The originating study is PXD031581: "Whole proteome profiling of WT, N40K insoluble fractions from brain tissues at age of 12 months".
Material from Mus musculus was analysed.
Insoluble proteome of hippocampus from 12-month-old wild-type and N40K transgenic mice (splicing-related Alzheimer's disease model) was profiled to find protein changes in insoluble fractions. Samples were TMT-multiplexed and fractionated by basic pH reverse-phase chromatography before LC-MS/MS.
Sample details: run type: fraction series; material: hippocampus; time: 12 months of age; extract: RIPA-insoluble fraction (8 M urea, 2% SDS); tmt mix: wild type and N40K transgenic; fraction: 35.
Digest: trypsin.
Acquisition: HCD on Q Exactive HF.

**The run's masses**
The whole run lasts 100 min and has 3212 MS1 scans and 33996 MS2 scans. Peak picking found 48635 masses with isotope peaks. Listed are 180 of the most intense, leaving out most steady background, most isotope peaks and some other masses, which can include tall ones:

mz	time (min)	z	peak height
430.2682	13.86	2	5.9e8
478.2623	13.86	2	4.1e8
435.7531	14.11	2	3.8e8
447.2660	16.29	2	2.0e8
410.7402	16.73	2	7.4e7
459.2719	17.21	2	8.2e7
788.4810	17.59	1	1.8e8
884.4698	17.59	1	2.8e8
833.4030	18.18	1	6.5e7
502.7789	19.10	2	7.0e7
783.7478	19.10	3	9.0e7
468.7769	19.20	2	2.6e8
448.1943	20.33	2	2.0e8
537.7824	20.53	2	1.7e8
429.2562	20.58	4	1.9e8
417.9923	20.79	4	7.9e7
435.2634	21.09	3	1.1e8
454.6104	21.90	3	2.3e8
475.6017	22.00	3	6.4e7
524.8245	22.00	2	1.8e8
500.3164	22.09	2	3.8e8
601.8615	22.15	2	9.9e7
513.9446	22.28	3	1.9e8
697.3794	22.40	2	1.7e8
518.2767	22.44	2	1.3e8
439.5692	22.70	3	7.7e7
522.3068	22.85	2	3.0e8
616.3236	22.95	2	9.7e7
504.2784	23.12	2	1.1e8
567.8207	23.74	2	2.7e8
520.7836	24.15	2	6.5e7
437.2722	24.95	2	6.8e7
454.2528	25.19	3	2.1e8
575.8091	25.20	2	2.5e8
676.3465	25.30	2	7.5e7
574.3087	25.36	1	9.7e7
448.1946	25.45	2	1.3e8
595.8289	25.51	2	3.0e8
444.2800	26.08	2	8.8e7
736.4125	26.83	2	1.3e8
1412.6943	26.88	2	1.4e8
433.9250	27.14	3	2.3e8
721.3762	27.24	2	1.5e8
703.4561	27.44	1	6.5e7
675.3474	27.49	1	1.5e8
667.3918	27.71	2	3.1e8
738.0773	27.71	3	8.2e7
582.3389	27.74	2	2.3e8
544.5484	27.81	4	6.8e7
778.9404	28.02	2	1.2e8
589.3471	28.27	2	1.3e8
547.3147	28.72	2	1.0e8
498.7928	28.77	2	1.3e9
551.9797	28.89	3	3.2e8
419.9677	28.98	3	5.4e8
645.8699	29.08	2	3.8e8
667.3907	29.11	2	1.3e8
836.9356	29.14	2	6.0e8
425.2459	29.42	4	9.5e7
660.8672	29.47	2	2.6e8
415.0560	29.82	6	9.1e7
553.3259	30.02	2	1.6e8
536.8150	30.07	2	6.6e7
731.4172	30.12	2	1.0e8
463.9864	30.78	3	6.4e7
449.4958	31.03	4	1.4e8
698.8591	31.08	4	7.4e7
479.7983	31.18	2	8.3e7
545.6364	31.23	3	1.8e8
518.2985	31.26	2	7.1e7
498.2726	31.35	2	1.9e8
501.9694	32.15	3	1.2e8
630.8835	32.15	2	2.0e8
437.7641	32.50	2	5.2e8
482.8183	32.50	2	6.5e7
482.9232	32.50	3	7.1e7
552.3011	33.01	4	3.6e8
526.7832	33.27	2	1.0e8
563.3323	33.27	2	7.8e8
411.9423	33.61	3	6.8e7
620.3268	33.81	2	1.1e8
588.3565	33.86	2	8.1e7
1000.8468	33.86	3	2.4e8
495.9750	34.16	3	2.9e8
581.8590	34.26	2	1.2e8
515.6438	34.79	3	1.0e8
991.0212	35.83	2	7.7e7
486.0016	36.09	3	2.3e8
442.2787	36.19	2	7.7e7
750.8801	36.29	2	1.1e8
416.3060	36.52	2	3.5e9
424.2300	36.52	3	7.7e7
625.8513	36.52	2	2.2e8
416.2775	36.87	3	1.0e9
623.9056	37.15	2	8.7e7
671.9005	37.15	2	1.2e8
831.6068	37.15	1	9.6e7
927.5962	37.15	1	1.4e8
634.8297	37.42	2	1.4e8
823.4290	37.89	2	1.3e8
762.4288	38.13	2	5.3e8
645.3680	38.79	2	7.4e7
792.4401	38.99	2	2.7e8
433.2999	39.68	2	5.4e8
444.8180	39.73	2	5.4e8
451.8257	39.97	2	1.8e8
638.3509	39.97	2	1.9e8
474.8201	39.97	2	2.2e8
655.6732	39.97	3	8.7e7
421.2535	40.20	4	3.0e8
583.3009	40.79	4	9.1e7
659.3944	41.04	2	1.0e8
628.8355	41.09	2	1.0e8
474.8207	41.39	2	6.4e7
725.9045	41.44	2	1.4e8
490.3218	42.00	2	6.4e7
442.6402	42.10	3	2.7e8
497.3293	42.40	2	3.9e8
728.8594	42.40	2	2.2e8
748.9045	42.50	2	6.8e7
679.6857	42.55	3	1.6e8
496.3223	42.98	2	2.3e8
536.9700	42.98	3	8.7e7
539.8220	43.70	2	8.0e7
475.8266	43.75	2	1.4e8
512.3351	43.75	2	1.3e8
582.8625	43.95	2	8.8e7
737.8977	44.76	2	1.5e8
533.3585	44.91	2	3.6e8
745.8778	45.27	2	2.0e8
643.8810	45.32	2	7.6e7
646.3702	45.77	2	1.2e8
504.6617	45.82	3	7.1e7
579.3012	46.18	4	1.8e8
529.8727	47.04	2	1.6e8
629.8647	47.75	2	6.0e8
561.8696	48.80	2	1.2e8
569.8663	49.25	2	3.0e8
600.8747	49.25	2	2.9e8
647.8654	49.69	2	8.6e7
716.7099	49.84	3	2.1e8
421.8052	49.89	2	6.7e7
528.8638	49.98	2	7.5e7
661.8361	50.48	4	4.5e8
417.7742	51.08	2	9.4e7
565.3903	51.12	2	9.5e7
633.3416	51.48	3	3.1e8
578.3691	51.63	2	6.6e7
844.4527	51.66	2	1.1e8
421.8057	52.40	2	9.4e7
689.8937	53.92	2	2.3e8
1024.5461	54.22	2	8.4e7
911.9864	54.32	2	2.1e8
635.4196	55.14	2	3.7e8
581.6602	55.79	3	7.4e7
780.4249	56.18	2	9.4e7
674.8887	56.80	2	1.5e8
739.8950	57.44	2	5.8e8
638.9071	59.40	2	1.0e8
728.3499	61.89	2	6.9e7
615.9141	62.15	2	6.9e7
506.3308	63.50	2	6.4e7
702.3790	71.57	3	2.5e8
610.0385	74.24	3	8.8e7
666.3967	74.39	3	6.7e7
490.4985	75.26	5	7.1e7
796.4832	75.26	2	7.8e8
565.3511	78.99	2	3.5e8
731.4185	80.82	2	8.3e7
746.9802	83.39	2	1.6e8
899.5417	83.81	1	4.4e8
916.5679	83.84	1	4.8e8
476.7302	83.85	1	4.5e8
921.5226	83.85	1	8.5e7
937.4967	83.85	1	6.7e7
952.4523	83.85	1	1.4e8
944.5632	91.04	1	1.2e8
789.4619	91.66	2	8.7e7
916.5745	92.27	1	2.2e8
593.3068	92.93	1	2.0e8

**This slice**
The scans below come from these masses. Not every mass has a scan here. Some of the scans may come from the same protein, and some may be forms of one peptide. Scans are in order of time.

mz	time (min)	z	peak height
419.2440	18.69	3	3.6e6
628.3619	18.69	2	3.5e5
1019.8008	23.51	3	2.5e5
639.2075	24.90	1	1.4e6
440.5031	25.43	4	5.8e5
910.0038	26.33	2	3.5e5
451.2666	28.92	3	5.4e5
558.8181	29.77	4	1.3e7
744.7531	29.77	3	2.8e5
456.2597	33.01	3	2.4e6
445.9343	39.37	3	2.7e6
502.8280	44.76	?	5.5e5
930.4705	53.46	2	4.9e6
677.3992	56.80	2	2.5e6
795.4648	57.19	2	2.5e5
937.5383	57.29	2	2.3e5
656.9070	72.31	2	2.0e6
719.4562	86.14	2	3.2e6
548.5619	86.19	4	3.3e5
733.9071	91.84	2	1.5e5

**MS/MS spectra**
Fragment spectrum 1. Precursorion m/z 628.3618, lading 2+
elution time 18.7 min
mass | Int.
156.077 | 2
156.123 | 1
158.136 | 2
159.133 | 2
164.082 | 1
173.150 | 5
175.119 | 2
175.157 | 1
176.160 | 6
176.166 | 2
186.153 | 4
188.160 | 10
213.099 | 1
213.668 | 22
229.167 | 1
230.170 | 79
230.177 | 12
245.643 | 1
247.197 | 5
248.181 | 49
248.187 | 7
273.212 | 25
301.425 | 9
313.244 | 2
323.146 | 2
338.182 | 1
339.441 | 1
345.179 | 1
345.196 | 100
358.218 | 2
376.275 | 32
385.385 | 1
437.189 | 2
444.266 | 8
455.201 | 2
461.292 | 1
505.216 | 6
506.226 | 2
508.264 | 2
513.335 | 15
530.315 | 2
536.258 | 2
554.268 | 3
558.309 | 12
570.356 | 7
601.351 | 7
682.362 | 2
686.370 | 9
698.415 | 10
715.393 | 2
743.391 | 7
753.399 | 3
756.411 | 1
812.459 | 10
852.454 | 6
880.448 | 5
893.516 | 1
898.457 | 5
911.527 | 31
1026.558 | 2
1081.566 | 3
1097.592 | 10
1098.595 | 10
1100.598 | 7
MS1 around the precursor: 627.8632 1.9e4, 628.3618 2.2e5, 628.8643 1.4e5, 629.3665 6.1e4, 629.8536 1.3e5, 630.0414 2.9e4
Peptide call: [TMT6plex]-N[Deamidated]VNAGGHK[TMT6plex]
Probability correct: 99%
Assignments: whole tag at 230.170, AGGH internal at 323.146, b1 at 345.196, y1 at 376.275, b2 at 444.266, y2 at 513.335, a3 at 530.315, b3 at 558.309, y3 at 570.356, b5 at 686.370, y5 at 698.415, a6 at 715.393, b6 at 743.391, y6 at 812.459, a7 at 852.454, b7 at 880.448, y7 at 911.527

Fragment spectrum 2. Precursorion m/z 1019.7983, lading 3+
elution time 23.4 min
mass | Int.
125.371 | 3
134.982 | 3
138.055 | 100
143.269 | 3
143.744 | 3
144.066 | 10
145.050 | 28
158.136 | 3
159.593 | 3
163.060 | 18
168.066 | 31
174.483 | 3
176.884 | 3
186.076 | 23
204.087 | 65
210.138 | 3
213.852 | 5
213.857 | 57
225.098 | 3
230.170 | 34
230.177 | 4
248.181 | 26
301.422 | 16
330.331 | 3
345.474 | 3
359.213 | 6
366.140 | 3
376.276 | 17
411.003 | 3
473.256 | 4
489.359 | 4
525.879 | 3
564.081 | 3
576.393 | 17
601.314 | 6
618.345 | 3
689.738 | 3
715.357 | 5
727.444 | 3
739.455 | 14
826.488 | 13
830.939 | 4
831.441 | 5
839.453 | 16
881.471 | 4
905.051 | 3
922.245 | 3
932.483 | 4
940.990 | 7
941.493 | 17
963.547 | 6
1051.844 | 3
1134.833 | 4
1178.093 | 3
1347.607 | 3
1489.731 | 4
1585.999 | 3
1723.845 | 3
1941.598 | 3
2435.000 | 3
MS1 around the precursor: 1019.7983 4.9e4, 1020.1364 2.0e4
Peptide call: [TMT6plex]-ENQN[Glycan:HexNAc2Hex6]HSYSLK[TMT6plex] via the M+1 peak
Probability correct: 90%
Assignments: ox HexNAc fragment at 138.055, ox HexNAc fragment at 144.066, ox HexNAc-2H2O at 168.066, ox HexNAc-H2O at 186.076, ox HexNAc at 204.087, HS internal at 225.098, whole tag at 230.170, b1 at 359.213, ox HexHexNAc at 366.140, y1 at 376.276, b2 at 473.256, y2 at 489.359, y3 at 576.393, b3 at 601.314, b4 at 715.357, y4 at 739.455, y5 at 826.488, Y0++ at 839.453, Y1++ at 940.990, Y1++ isotope at 941.493, y6 at 963.547

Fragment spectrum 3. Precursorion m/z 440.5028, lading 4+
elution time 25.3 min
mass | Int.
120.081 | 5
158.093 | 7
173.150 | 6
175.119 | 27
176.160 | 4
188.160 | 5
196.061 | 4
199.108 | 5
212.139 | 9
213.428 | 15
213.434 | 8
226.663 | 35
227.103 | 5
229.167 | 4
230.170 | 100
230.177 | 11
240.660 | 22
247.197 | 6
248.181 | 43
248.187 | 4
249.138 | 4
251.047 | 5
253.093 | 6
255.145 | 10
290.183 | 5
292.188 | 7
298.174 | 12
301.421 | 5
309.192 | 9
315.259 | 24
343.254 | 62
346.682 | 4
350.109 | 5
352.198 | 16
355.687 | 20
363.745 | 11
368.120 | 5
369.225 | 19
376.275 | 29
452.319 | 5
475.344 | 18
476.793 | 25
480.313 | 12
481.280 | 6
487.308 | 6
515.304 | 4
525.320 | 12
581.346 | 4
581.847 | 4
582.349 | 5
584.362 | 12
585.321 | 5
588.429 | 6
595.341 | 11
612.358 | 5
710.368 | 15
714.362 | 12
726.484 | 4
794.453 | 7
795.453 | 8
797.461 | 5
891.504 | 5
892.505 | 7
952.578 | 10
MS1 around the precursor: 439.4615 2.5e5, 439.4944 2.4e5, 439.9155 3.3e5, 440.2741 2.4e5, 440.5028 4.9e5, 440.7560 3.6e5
Peptide call: [TMT6plex]-LHDDPPQ[Deamidated]K[TMT6plex]PPR
Probability correct: 98%
Assignments: y1-NH3 at 158.093, y1 at 175.119, PQ[Deamidated]-CO internal at 199.108, PQ[Deamidated] internal at 227.103, whole tag at 230.170, b2++ at 240.660, HD internal at 253.093, y2-NH3 at 255.145, b3++ at 298.174, a1 at 315.259, b1 at 343.254, b4-H2O++ at 346.682, y3-NH3 at 352.198, b4++ at 355.687, y4++ at 363.745, HDD internal at 368.120, y3 at 369.225, a2 at 452.319, y6++ at 476.793, b2 at 480.313, Q[Deamidated]K[TMT6plex] internal at 487.308, y7++ at 525.320, PQ[Deamidated]K[TMT6plex] internal at 584.362, b3 at 595.341, b4 at 710.368, y4 at 726.484, y6 at 952.578

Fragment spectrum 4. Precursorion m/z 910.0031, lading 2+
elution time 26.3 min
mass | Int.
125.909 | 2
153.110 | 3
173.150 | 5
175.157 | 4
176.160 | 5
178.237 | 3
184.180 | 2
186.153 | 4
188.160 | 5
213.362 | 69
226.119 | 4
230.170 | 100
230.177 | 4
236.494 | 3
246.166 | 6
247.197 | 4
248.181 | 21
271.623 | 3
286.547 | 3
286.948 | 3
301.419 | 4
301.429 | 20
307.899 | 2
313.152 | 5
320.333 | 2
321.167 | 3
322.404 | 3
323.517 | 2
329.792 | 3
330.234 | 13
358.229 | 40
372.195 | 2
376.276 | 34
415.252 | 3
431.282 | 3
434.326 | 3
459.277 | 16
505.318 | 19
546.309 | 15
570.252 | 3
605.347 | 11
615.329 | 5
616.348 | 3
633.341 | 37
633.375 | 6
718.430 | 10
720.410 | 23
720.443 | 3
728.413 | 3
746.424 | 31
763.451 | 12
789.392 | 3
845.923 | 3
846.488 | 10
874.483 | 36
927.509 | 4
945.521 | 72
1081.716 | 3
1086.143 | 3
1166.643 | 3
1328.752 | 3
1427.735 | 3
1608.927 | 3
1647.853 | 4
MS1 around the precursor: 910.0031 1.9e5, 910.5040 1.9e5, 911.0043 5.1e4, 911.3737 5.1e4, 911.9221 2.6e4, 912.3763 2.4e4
Peptide call: [TMT6plex]-QTSSLQPQSQEK[TMT6plex]
Probability correct: 99%
Assignments: QP internal at 226.119, whole tag at 230.170, PQS internal at 313.152, a1 at 330.234, b1 at 358.229, y1 at 376.276, a2 at 431.282, b2 at 459.277, y2 at 505.318, b3 at 546.309, PQSQE internal at 570.252, a4 at 605.347, b4-H2O at 615.329, y3-NH3 at 616.348, b4 at 633.341, y3 at 633.375, a5 at 718.430, y4 at 720.410, b5-H2O at 728.413, b5 at 746.424, a6 at 846.488, b6 at 874.483, y6-H2O at 927.509, y6 at 945.521

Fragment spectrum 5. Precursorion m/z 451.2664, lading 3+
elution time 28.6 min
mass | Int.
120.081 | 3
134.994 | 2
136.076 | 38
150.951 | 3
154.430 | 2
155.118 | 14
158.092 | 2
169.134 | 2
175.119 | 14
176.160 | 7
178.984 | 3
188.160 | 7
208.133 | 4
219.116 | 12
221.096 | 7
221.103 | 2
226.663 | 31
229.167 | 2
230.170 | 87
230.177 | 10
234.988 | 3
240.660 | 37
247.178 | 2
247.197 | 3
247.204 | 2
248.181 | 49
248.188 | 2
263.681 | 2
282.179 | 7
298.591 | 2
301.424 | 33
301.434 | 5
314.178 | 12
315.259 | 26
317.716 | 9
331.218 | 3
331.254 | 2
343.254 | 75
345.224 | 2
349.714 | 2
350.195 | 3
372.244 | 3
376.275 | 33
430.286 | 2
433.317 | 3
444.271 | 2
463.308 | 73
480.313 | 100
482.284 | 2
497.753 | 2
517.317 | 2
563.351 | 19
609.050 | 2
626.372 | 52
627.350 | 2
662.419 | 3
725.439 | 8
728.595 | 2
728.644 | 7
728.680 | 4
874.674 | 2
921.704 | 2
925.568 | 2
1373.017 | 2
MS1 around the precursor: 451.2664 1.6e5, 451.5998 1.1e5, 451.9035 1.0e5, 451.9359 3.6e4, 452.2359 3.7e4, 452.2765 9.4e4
Peptide call: [TMT6plex]-IHM[Oxidation]VYSK[TMT6plex]
Probability correct: 99%
Assignments: immonium Y at 136.076, whole tag at 230.170, b2++ at 240.660, b3++ at 314.178, a1 at 315.259, b1 at 343.254, y1 at 376.275, y2 at 463.308, b2 at 480.313, b3-CH4SO at 563.351, y3 at 626.372, b3 at 627.350, b4-CH4SO at 662.419, y4 at 725.439

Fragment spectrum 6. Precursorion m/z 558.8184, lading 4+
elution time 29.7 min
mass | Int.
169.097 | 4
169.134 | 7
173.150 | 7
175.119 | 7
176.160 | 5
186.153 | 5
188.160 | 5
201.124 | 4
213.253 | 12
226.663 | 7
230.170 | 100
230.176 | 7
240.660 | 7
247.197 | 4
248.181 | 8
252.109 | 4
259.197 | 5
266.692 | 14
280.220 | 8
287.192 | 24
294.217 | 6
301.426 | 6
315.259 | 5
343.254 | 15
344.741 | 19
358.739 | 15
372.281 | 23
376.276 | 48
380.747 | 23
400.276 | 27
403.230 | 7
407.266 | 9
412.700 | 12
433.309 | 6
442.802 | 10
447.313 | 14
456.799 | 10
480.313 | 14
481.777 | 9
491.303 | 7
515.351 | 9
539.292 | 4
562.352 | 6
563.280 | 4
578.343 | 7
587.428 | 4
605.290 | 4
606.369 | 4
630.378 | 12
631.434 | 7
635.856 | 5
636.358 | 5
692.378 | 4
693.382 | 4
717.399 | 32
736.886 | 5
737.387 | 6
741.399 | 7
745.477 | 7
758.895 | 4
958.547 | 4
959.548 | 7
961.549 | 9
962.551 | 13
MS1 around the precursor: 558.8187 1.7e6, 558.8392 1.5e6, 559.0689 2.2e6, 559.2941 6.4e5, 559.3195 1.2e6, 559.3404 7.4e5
Peptide call: [TMT6plex]-K[TMT6plex]EPVQDDSDLDRK[TMT6plex]
Probability correct: 99%
Assignments: whole tag at 230.170, y2++ at 266.692, b1++ at 294.217, b2++ at 358.739, y1 at 376.276, y4++ at 380.747, b3++ at 407.266, b4++ at 456.799, y6++ at 481.777, y2-NH3 at 515.351, y7++ at 539.292, b6++ at 578.343, b1 at 587.428, y3-NH3 at 630.378, b7++ at 635.856, b7++ isotope at 636.358, b9++ at 736.886, b9++ isotope at 737.387, y11++ at 758.895, y6 at 962.551

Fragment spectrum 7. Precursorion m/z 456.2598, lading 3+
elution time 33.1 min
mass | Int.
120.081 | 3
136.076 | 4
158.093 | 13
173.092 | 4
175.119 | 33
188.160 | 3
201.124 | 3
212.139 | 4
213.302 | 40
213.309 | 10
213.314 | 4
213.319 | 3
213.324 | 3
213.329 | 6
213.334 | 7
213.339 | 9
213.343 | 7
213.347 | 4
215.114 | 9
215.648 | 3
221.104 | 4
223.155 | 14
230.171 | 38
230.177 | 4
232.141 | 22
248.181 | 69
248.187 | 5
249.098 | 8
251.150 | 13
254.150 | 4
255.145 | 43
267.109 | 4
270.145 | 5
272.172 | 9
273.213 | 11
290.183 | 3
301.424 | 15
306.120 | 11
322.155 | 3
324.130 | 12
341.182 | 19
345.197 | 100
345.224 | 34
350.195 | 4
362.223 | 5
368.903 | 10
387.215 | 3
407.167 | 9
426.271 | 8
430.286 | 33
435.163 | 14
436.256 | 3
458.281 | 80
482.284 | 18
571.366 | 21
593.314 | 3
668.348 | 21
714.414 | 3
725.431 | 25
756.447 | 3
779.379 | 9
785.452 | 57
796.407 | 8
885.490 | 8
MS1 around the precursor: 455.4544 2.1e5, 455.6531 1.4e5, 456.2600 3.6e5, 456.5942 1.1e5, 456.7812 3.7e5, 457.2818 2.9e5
Peptide call: [TMT6plex]-DIIQGEHLGR
Probability correct: 99%
Assignments: y1-NH3 at 158.093, y1 at 175.119, y2-NH3 at 215.114, HL-CO internal at 223.155, whole tag at 230.171, y2 at 232.141, EH-H2O internal at 249.098, HL internal at 251.150, EH internal at 267.109, GEH-H2O internal at 306.120, GEH internal at 324.130, b1 at 345.197, y3 at 345.224, a2 at 430.286, b2 at 458.281, y4 at 482.284, b3 at 571.366, y5-H2O at 593.314, y6 at 668.348, b5 at 756.447, y7-NH3 at 779.379, y7 at 796.407, b6 at 885.490

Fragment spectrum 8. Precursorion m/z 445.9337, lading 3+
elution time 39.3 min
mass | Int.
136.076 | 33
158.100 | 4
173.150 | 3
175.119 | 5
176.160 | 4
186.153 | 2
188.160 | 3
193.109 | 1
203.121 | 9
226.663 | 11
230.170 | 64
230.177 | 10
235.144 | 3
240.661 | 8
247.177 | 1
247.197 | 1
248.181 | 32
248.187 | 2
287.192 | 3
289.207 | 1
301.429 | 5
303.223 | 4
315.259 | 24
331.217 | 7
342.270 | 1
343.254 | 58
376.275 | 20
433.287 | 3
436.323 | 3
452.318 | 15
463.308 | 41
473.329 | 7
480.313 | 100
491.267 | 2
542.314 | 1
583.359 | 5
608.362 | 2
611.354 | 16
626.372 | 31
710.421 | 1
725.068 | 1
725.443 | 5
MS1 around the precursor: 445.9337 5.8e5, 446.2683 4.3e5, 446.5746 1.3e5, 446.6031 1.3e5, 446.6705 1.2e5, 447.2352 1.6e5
Relative to scan 5, this peptide measures about 16.00 Da lighter. Shared peaks include that scan's b1, b2, b2++, y1, y2, y3 and y4. Shifted by that mass: that scan's b3 to 611.354.
Peptide call: [TMT6plex]-IHMVYSK[TMT6plex]
Probability correct: 99%
Assignments: immonium Y at 136.076, whole tag at 230.170, b2++ at 240.661, a1 at 315.259, b1 at 343.254, y1 at 376.275, a2 at 452.318, y2 at 463.308, b2 at 480.313, a3 at 583.359, y3-H2O at 608.362, b3 at 611.354, y3 at 626.372, b4 at 710.421, y4 at 725.443

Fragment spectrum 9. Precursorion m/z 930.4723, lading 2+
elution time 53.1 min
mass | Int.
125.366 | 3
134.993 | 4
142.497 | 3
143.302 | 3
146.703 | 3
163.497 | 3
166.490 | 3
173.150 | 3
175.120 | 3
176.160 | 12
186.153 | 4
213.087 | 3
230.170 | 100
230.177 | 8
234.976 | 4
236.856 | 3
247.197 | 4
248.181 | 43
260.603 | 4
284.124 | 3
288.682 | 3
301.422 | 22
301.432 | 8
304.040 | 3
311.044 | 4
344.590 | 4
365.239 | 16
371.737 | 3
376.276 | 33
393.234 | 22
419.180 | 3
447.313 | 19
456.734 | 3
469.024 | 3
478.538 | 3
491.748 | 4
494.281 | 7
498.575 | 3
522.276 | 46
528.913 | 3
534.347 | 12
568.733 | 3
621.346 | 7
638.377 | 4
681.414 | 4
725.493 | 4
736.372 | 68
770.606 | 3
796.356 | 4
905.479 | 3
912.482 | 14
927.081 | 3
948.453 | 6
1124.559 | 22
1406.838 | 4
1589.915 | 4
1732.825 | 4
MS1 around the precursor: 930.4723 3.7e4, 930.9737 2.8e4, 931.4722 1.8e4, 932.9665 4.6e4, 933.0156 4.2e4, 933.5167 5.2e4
Peptide call: [TMT6plex]-YQ[Deamidated]VDPDAC[Carbamidomethyl]FSAK[TMT6plex]
Probability correct: 99%
Assignments: DP internal at 213.087, whole tag at 230.170, PDA internal at 284.124, a1 at 365.239, y1 at 376.276, b1 at 393.234, y2 at 447.313, a2 at 494.281, b2 at 522.276, y3 at 534.347, b3 at 621.346, y4 at 681.414, b4 at 736.372, y6 at 912.482, b6 at 948.453, y8 at 1124.559

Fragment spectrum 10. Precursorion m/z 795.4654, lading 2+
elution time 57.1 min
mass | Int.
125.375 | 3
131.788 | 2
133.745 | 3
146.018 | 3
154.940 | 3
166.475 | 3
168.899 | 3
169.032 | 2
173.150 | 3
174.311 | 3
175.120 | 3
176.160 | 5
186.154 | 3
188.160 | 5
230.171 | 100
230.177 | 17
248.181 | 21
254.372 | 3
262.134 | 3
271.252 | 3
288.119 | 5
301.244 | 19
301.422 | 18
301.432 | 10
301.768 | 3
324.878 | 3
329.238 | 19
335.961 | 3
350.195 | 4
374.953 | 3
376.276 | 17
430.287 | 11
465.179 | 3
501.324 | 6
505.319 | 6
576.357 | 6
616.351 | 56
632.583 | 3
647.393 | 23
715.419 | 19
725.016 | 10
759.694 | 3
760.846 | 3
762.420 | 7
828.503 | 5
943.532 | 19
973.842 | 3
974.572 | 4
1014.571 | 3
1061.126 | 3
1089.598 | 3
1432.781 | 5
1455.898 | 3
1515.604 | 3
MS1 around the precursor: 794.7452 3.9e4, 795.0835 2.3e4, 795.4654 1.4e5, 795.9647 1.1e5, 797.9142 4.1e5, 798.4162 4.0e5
Peptide call: [TMT6plex]-VTADVIN[Deamidated]AAEK[TMT6plex]
Probability correct: 99%
Assignments: whole tag at 230.171, TAD internal at 288.119, a1 at 301.244, b1 at 329.238, y1 at 376.276, b2 at 430.287, b3 at 501.324, y2 at 505.319, y3 at 576.357, b4 at 616.351, y4 at 647.393, b5 at 715.419, y5 at 762.420, b6 at 828.503, b7 at 943.532, y7 at 974.572, b8 at 1014.571, y8 at 1089.598

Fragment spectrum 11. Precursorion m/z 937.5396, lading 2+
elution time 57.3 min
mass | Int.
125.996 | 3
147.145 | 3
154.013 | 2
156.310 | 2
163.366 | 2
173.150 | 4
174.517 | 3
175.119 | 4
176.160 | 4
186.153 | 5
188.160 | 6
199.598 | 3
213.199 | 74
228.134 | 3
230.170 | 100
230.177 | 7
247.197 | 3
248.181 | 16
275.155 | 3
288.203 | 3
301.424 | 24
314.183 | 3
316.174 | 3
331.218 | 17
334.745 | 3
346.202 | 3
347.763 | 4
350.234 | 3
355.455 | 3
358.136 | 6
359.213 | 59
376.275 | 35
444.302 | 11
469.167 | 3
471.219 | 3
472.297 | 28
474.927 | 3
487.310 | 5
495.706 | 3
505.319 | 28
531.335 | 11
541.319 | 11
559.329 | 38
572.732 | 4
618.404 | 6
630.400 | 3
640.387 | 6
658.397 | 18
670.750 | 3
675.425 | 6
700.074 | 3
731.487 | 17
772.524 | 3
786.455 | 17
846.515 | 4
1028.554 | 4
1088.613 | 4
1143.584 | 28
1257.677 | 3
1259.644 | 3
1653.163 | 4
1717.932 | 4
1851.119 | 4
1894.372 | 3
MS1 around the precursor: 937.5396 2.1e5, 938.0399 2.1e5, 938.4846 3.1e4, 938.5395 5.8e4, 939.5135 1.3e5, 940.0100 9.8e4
Peptide call: [TMT6plex]-ELSVQNQDLIEK[TMT6plex]
Probability correct: 99%
Assignments: VQ internal at 228.134, whole tag at 230.170, a1 at 331.218, NQD internal at 358.136, b1 at 359.213, y1 at 376.275, a2 at 444.302, NQDL internal at 471.219, b2 at 472.297, y2-H2O at 487.310, y2 at 505.319, a3 at 531.335, b3-H2O at 541.319, b3 at 559.329, y3 at 618.404, a4 at 630.400, b4-H2O at 640.387, b4 at 658.397, y4 at 731.487, b5 at 786.455, y5 at 846.515, b7 at 1028.554, y7 at 1088.613, b8 at 1143.584

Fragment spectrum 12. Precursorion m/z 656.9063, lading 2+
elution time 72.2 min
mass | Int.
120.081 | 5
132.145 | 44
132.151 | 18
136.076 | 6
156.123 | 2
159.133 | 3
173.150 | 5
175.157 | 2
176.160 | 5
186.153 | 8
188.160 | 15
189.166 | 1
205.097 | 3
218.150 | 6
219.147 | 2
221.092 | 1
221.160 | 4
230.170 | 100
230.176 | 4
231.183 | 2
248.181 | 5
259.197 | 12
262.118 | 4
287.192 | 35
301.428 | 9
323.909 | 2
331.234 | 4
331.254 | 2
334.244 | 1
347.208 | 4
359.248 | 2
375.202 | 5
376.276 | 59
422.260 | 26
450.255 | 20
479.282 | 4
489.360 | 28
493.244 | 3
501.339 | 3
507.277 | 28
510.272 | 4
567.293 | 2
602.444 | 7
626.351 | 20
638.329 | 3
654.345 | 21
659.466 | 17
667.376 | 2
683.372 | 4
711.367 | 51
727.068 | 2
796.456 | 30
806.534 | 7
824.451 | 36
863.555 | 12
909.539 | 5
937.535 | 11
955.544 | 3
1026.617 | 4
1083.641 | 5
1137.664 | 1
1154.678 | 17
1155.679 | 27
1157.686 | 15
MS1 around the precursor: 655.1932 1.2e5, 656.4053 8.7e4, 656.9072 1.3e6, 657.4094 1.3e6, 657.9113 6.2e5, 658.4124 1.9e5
Peptide call: [TMT6plex]-GYGFGLIK[TMT6plex]
Probability correct: 99%
Assignments: immonium F at 120.081, immonium Y at 136.076, GF internal at 205.097, YG internal at 221.092, whole tag at 230.170, a1 at 259.197, GFG internal at 262.118, b1 at 287.192, y1-NH3 at 359.248, GFGL internal at 375.202, y1 at 376.276, a2 at 422.260, b2 at 450.255, a3 at 479.282, y2 at 489.360, b3 at 507.277, y3 at 602.444, a4 at 626.351, b4 at 654.345, y4 at 659.466, a5 at 683.372, b5 at 711.367, a6 at 796.456, y5 at 806.534, b6 at 824.451, y6 at 863.555, a7 at 909.539, b7 at 937.535, y7 at 1026.617

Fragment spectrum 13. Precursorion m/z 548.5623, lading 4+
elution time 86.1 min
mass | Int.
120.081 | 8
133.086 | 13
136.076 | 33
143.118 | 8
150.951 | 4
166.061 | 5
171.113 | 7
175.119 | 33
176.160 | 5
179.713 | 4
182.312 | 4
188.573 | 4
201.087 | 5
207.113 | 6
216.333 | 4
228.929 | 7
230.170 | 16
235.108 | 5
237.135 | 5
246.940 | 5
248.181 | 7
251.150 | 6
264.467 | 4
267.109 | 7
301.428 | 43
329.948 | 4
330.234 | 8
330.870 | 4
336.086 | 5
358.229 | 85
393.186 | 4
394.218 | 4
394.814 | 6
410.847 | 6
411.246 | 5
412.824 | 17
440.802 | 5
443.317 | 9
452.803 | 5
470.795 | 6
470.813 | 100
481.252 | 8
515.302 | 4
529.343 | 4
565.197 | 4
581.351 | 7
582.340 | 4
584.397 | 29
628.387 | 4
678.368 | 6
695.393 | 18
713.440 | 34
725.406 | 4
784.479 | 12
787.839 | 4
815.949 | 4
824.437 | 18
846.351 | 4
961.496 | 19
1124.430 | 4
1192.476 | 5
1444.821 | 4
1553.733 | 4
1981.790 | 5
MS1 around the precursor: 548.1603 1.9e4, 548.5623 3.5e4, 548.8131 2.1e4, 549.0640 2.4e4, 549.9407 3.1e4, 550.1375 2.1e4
Peptide call: [TMT6plex]-QILEAVAYLHENGIVHR
Probability correct: 99%
Assignments: immonium Y at 136.076, AV-CO internal at 143.118, AV internal at 171.113, y1 at 175.119, EA internal at 201.087, AY-CO internal at 207.113, whole tag at 230.170, AY internal at 235.108, VH internal at 237.135, LH internal at 251.150, HE internal at 267.109, a1 at 330.234, b1 at 358.229, y3-NH3 at 394.218, y3 at 411.246, a2 at 443.317, y8++ at 481.252, y5 at 581.351, b3 at 584.397, y6-NH3 at 678.368, y6 at 695.393, b4 at 713.440, b5 at 784.479, y7 at 824.437, y8 at 961.496

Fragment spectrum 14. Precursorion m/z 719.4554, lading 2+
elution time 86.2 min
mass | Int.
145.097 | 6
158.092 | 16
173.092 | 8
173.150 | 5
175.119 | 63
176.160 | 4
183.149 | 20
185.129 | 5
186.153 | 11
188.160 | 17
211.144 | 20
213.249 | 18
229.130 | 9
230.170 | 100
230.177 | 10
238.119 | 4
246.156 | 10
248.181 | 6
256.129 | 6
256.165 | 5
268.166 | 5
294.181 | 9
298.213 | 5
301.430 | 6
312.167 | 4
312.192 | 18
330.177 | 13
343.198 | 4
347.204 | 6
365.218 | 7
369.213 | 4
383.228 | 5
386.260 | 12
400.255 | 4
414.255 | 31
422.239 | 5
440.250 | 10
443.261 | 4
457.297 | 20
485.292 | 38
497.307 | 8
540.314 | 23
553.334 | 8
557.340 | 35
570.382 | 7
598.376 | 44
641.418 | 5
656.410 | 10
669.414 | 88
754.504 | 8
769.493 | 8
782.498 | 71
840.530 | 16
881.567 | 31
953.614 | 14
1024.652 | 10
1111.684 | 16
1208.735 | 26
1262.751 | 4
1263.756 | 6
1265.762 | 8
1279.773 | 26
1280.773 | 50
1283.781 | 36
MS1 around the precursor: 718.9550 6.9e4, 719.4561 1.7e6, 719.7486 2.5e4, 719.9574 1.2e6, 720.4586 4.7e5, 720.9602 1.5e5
Peptide call: unidentified

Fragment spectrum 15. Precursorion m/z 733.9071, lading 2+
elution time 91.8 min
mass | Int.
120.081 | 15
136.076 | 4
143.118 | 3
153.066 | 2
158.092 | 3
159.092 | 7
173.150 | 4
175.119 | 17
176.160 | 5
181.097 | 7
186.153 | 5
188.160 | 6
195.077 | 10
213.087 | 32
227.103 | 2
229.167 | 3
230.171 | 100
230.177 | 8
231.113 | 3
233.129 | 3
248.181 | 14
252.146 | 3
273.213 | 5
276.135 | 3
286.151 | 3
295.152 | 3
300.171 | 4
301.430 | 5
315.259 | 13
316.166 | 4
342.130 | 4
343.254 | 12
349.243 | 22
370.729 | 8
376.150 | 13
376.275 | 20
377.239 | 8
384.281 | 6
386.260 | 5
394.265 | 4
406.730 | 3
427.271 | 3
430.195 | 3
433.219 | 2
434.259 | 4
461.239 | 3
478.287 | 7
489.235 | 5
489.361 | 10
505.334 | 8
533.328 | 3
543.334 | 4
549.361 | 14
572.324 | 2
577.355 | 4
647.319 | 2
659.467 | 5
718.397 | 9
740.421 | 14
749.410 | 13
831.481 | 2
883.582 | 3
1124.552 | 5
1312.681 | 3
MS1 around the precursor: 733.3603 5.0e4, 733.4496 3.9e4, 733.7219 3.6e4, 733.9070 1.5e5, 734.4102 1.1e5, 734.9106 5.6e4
Peptide call: [TMT6plex]-LPYDLWFQR
Probability correct: 98%
Assignments: immonium F at 120.081, immonium Y at 136.076, y1-NH3 at 158.092, immonium W at 159.092, y1 at 175.119, whole tag at 230.171, y2-NH3 at 286.151, a1 at 315.259, b1 at 343.254, y3-NH3 at 433.219, b4 at 718.397, y5 at 749.410, b5 at 831.481, y8 at 1124.552

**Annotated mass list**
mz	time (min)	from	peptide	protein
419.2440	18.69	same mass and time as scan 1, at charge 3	[TMT6plex]-N[Deamidated]VNAGGHK[TMT6plex]	Vdac1
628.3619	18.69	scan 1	[TMT6plex]-N[Deamidated]VNAGGHK[TMT6plex]	Vdac1
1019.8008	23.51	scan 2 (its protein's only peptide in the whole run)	[TMT6plex]-ENQN[Glycan:HexNAc2Hex6]HSYSLK[TMT6plex] via the M+1 peak	Itgav (rests on one peptide)
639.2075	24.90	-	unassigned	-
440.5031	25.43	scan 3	[TMT6plex]-LHDDPPQ[Deamidated]K[TMT6plex]PPR	Anks1b
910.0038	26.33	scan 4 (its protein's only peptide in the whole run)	[TMT6plex]-QTSSLQPQSQEK[TMT6plex]	Washc2 (rests on one peptide)
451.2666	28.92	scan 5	[TMT6plex]-IHM[Oxidation]VYSK[TMT6plex]	Snrnp70
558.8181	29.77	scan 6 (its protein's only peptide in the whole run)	[TMT6plex]-K[TMT6plex]EPVQDDSDLDRK[TMT6plex]	Dync1i1 (rests on one peptide)
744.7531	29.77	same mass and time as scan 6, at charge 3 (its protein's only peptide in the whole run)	[TMT6plex]-K[TMT6plex]EPVQDDSDLDRK[TMT6plex]	Dync1i1 (rests on one peptide)
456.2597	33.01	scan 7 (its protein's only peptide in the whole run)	[TMT6plex]-DIIQGEHLGR	Jak1 (rests on one peptide)
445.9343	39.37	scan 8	[TMT6plex]-IHMVYSK[TMT6plex]	Snrnp70
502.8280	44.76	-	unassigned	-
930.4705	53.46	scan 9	[TMT6plex]-YQ[Deamidated]VDPDAC[Carbamidomethyl]FSAK[TMT6plex]	Vdac1
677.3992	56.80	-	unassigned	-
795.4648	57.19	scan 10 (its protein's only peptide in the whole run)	[TMT6plex]-VTADVIN[Deamidated]AAEK[TMT6plex]	Phgdh (rests on one peptide)
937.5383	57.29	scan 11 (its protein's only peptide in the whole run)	[TMT6plex]-ELSVQNQDLIEK[TMT6plex]	Cep85 (rests on one peptide)
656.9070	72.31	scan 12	[TMT6plex]-GYGFGLIK[TMT6plex]	Vdac1
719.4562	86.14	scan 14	unassigned	-
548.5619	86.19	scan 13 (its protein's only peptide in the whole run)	[TMT6plex]-QILEAVAYLHENGIVHR	Camk4 (rests on one peptide)
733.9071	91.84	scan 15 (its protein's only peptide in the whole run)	[TMT6plex]-LPYDLWFQR	Tbc1d7 (rests on one peptide)

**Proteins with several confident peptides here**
- Scans 1, 9 and 12: 3 peptides of Non-selective voltage-gated ion channel VDAC1 (Vdac1, Q60932). These scans cover residues 34-41, 238-249 and 280-287 of its 296 residues.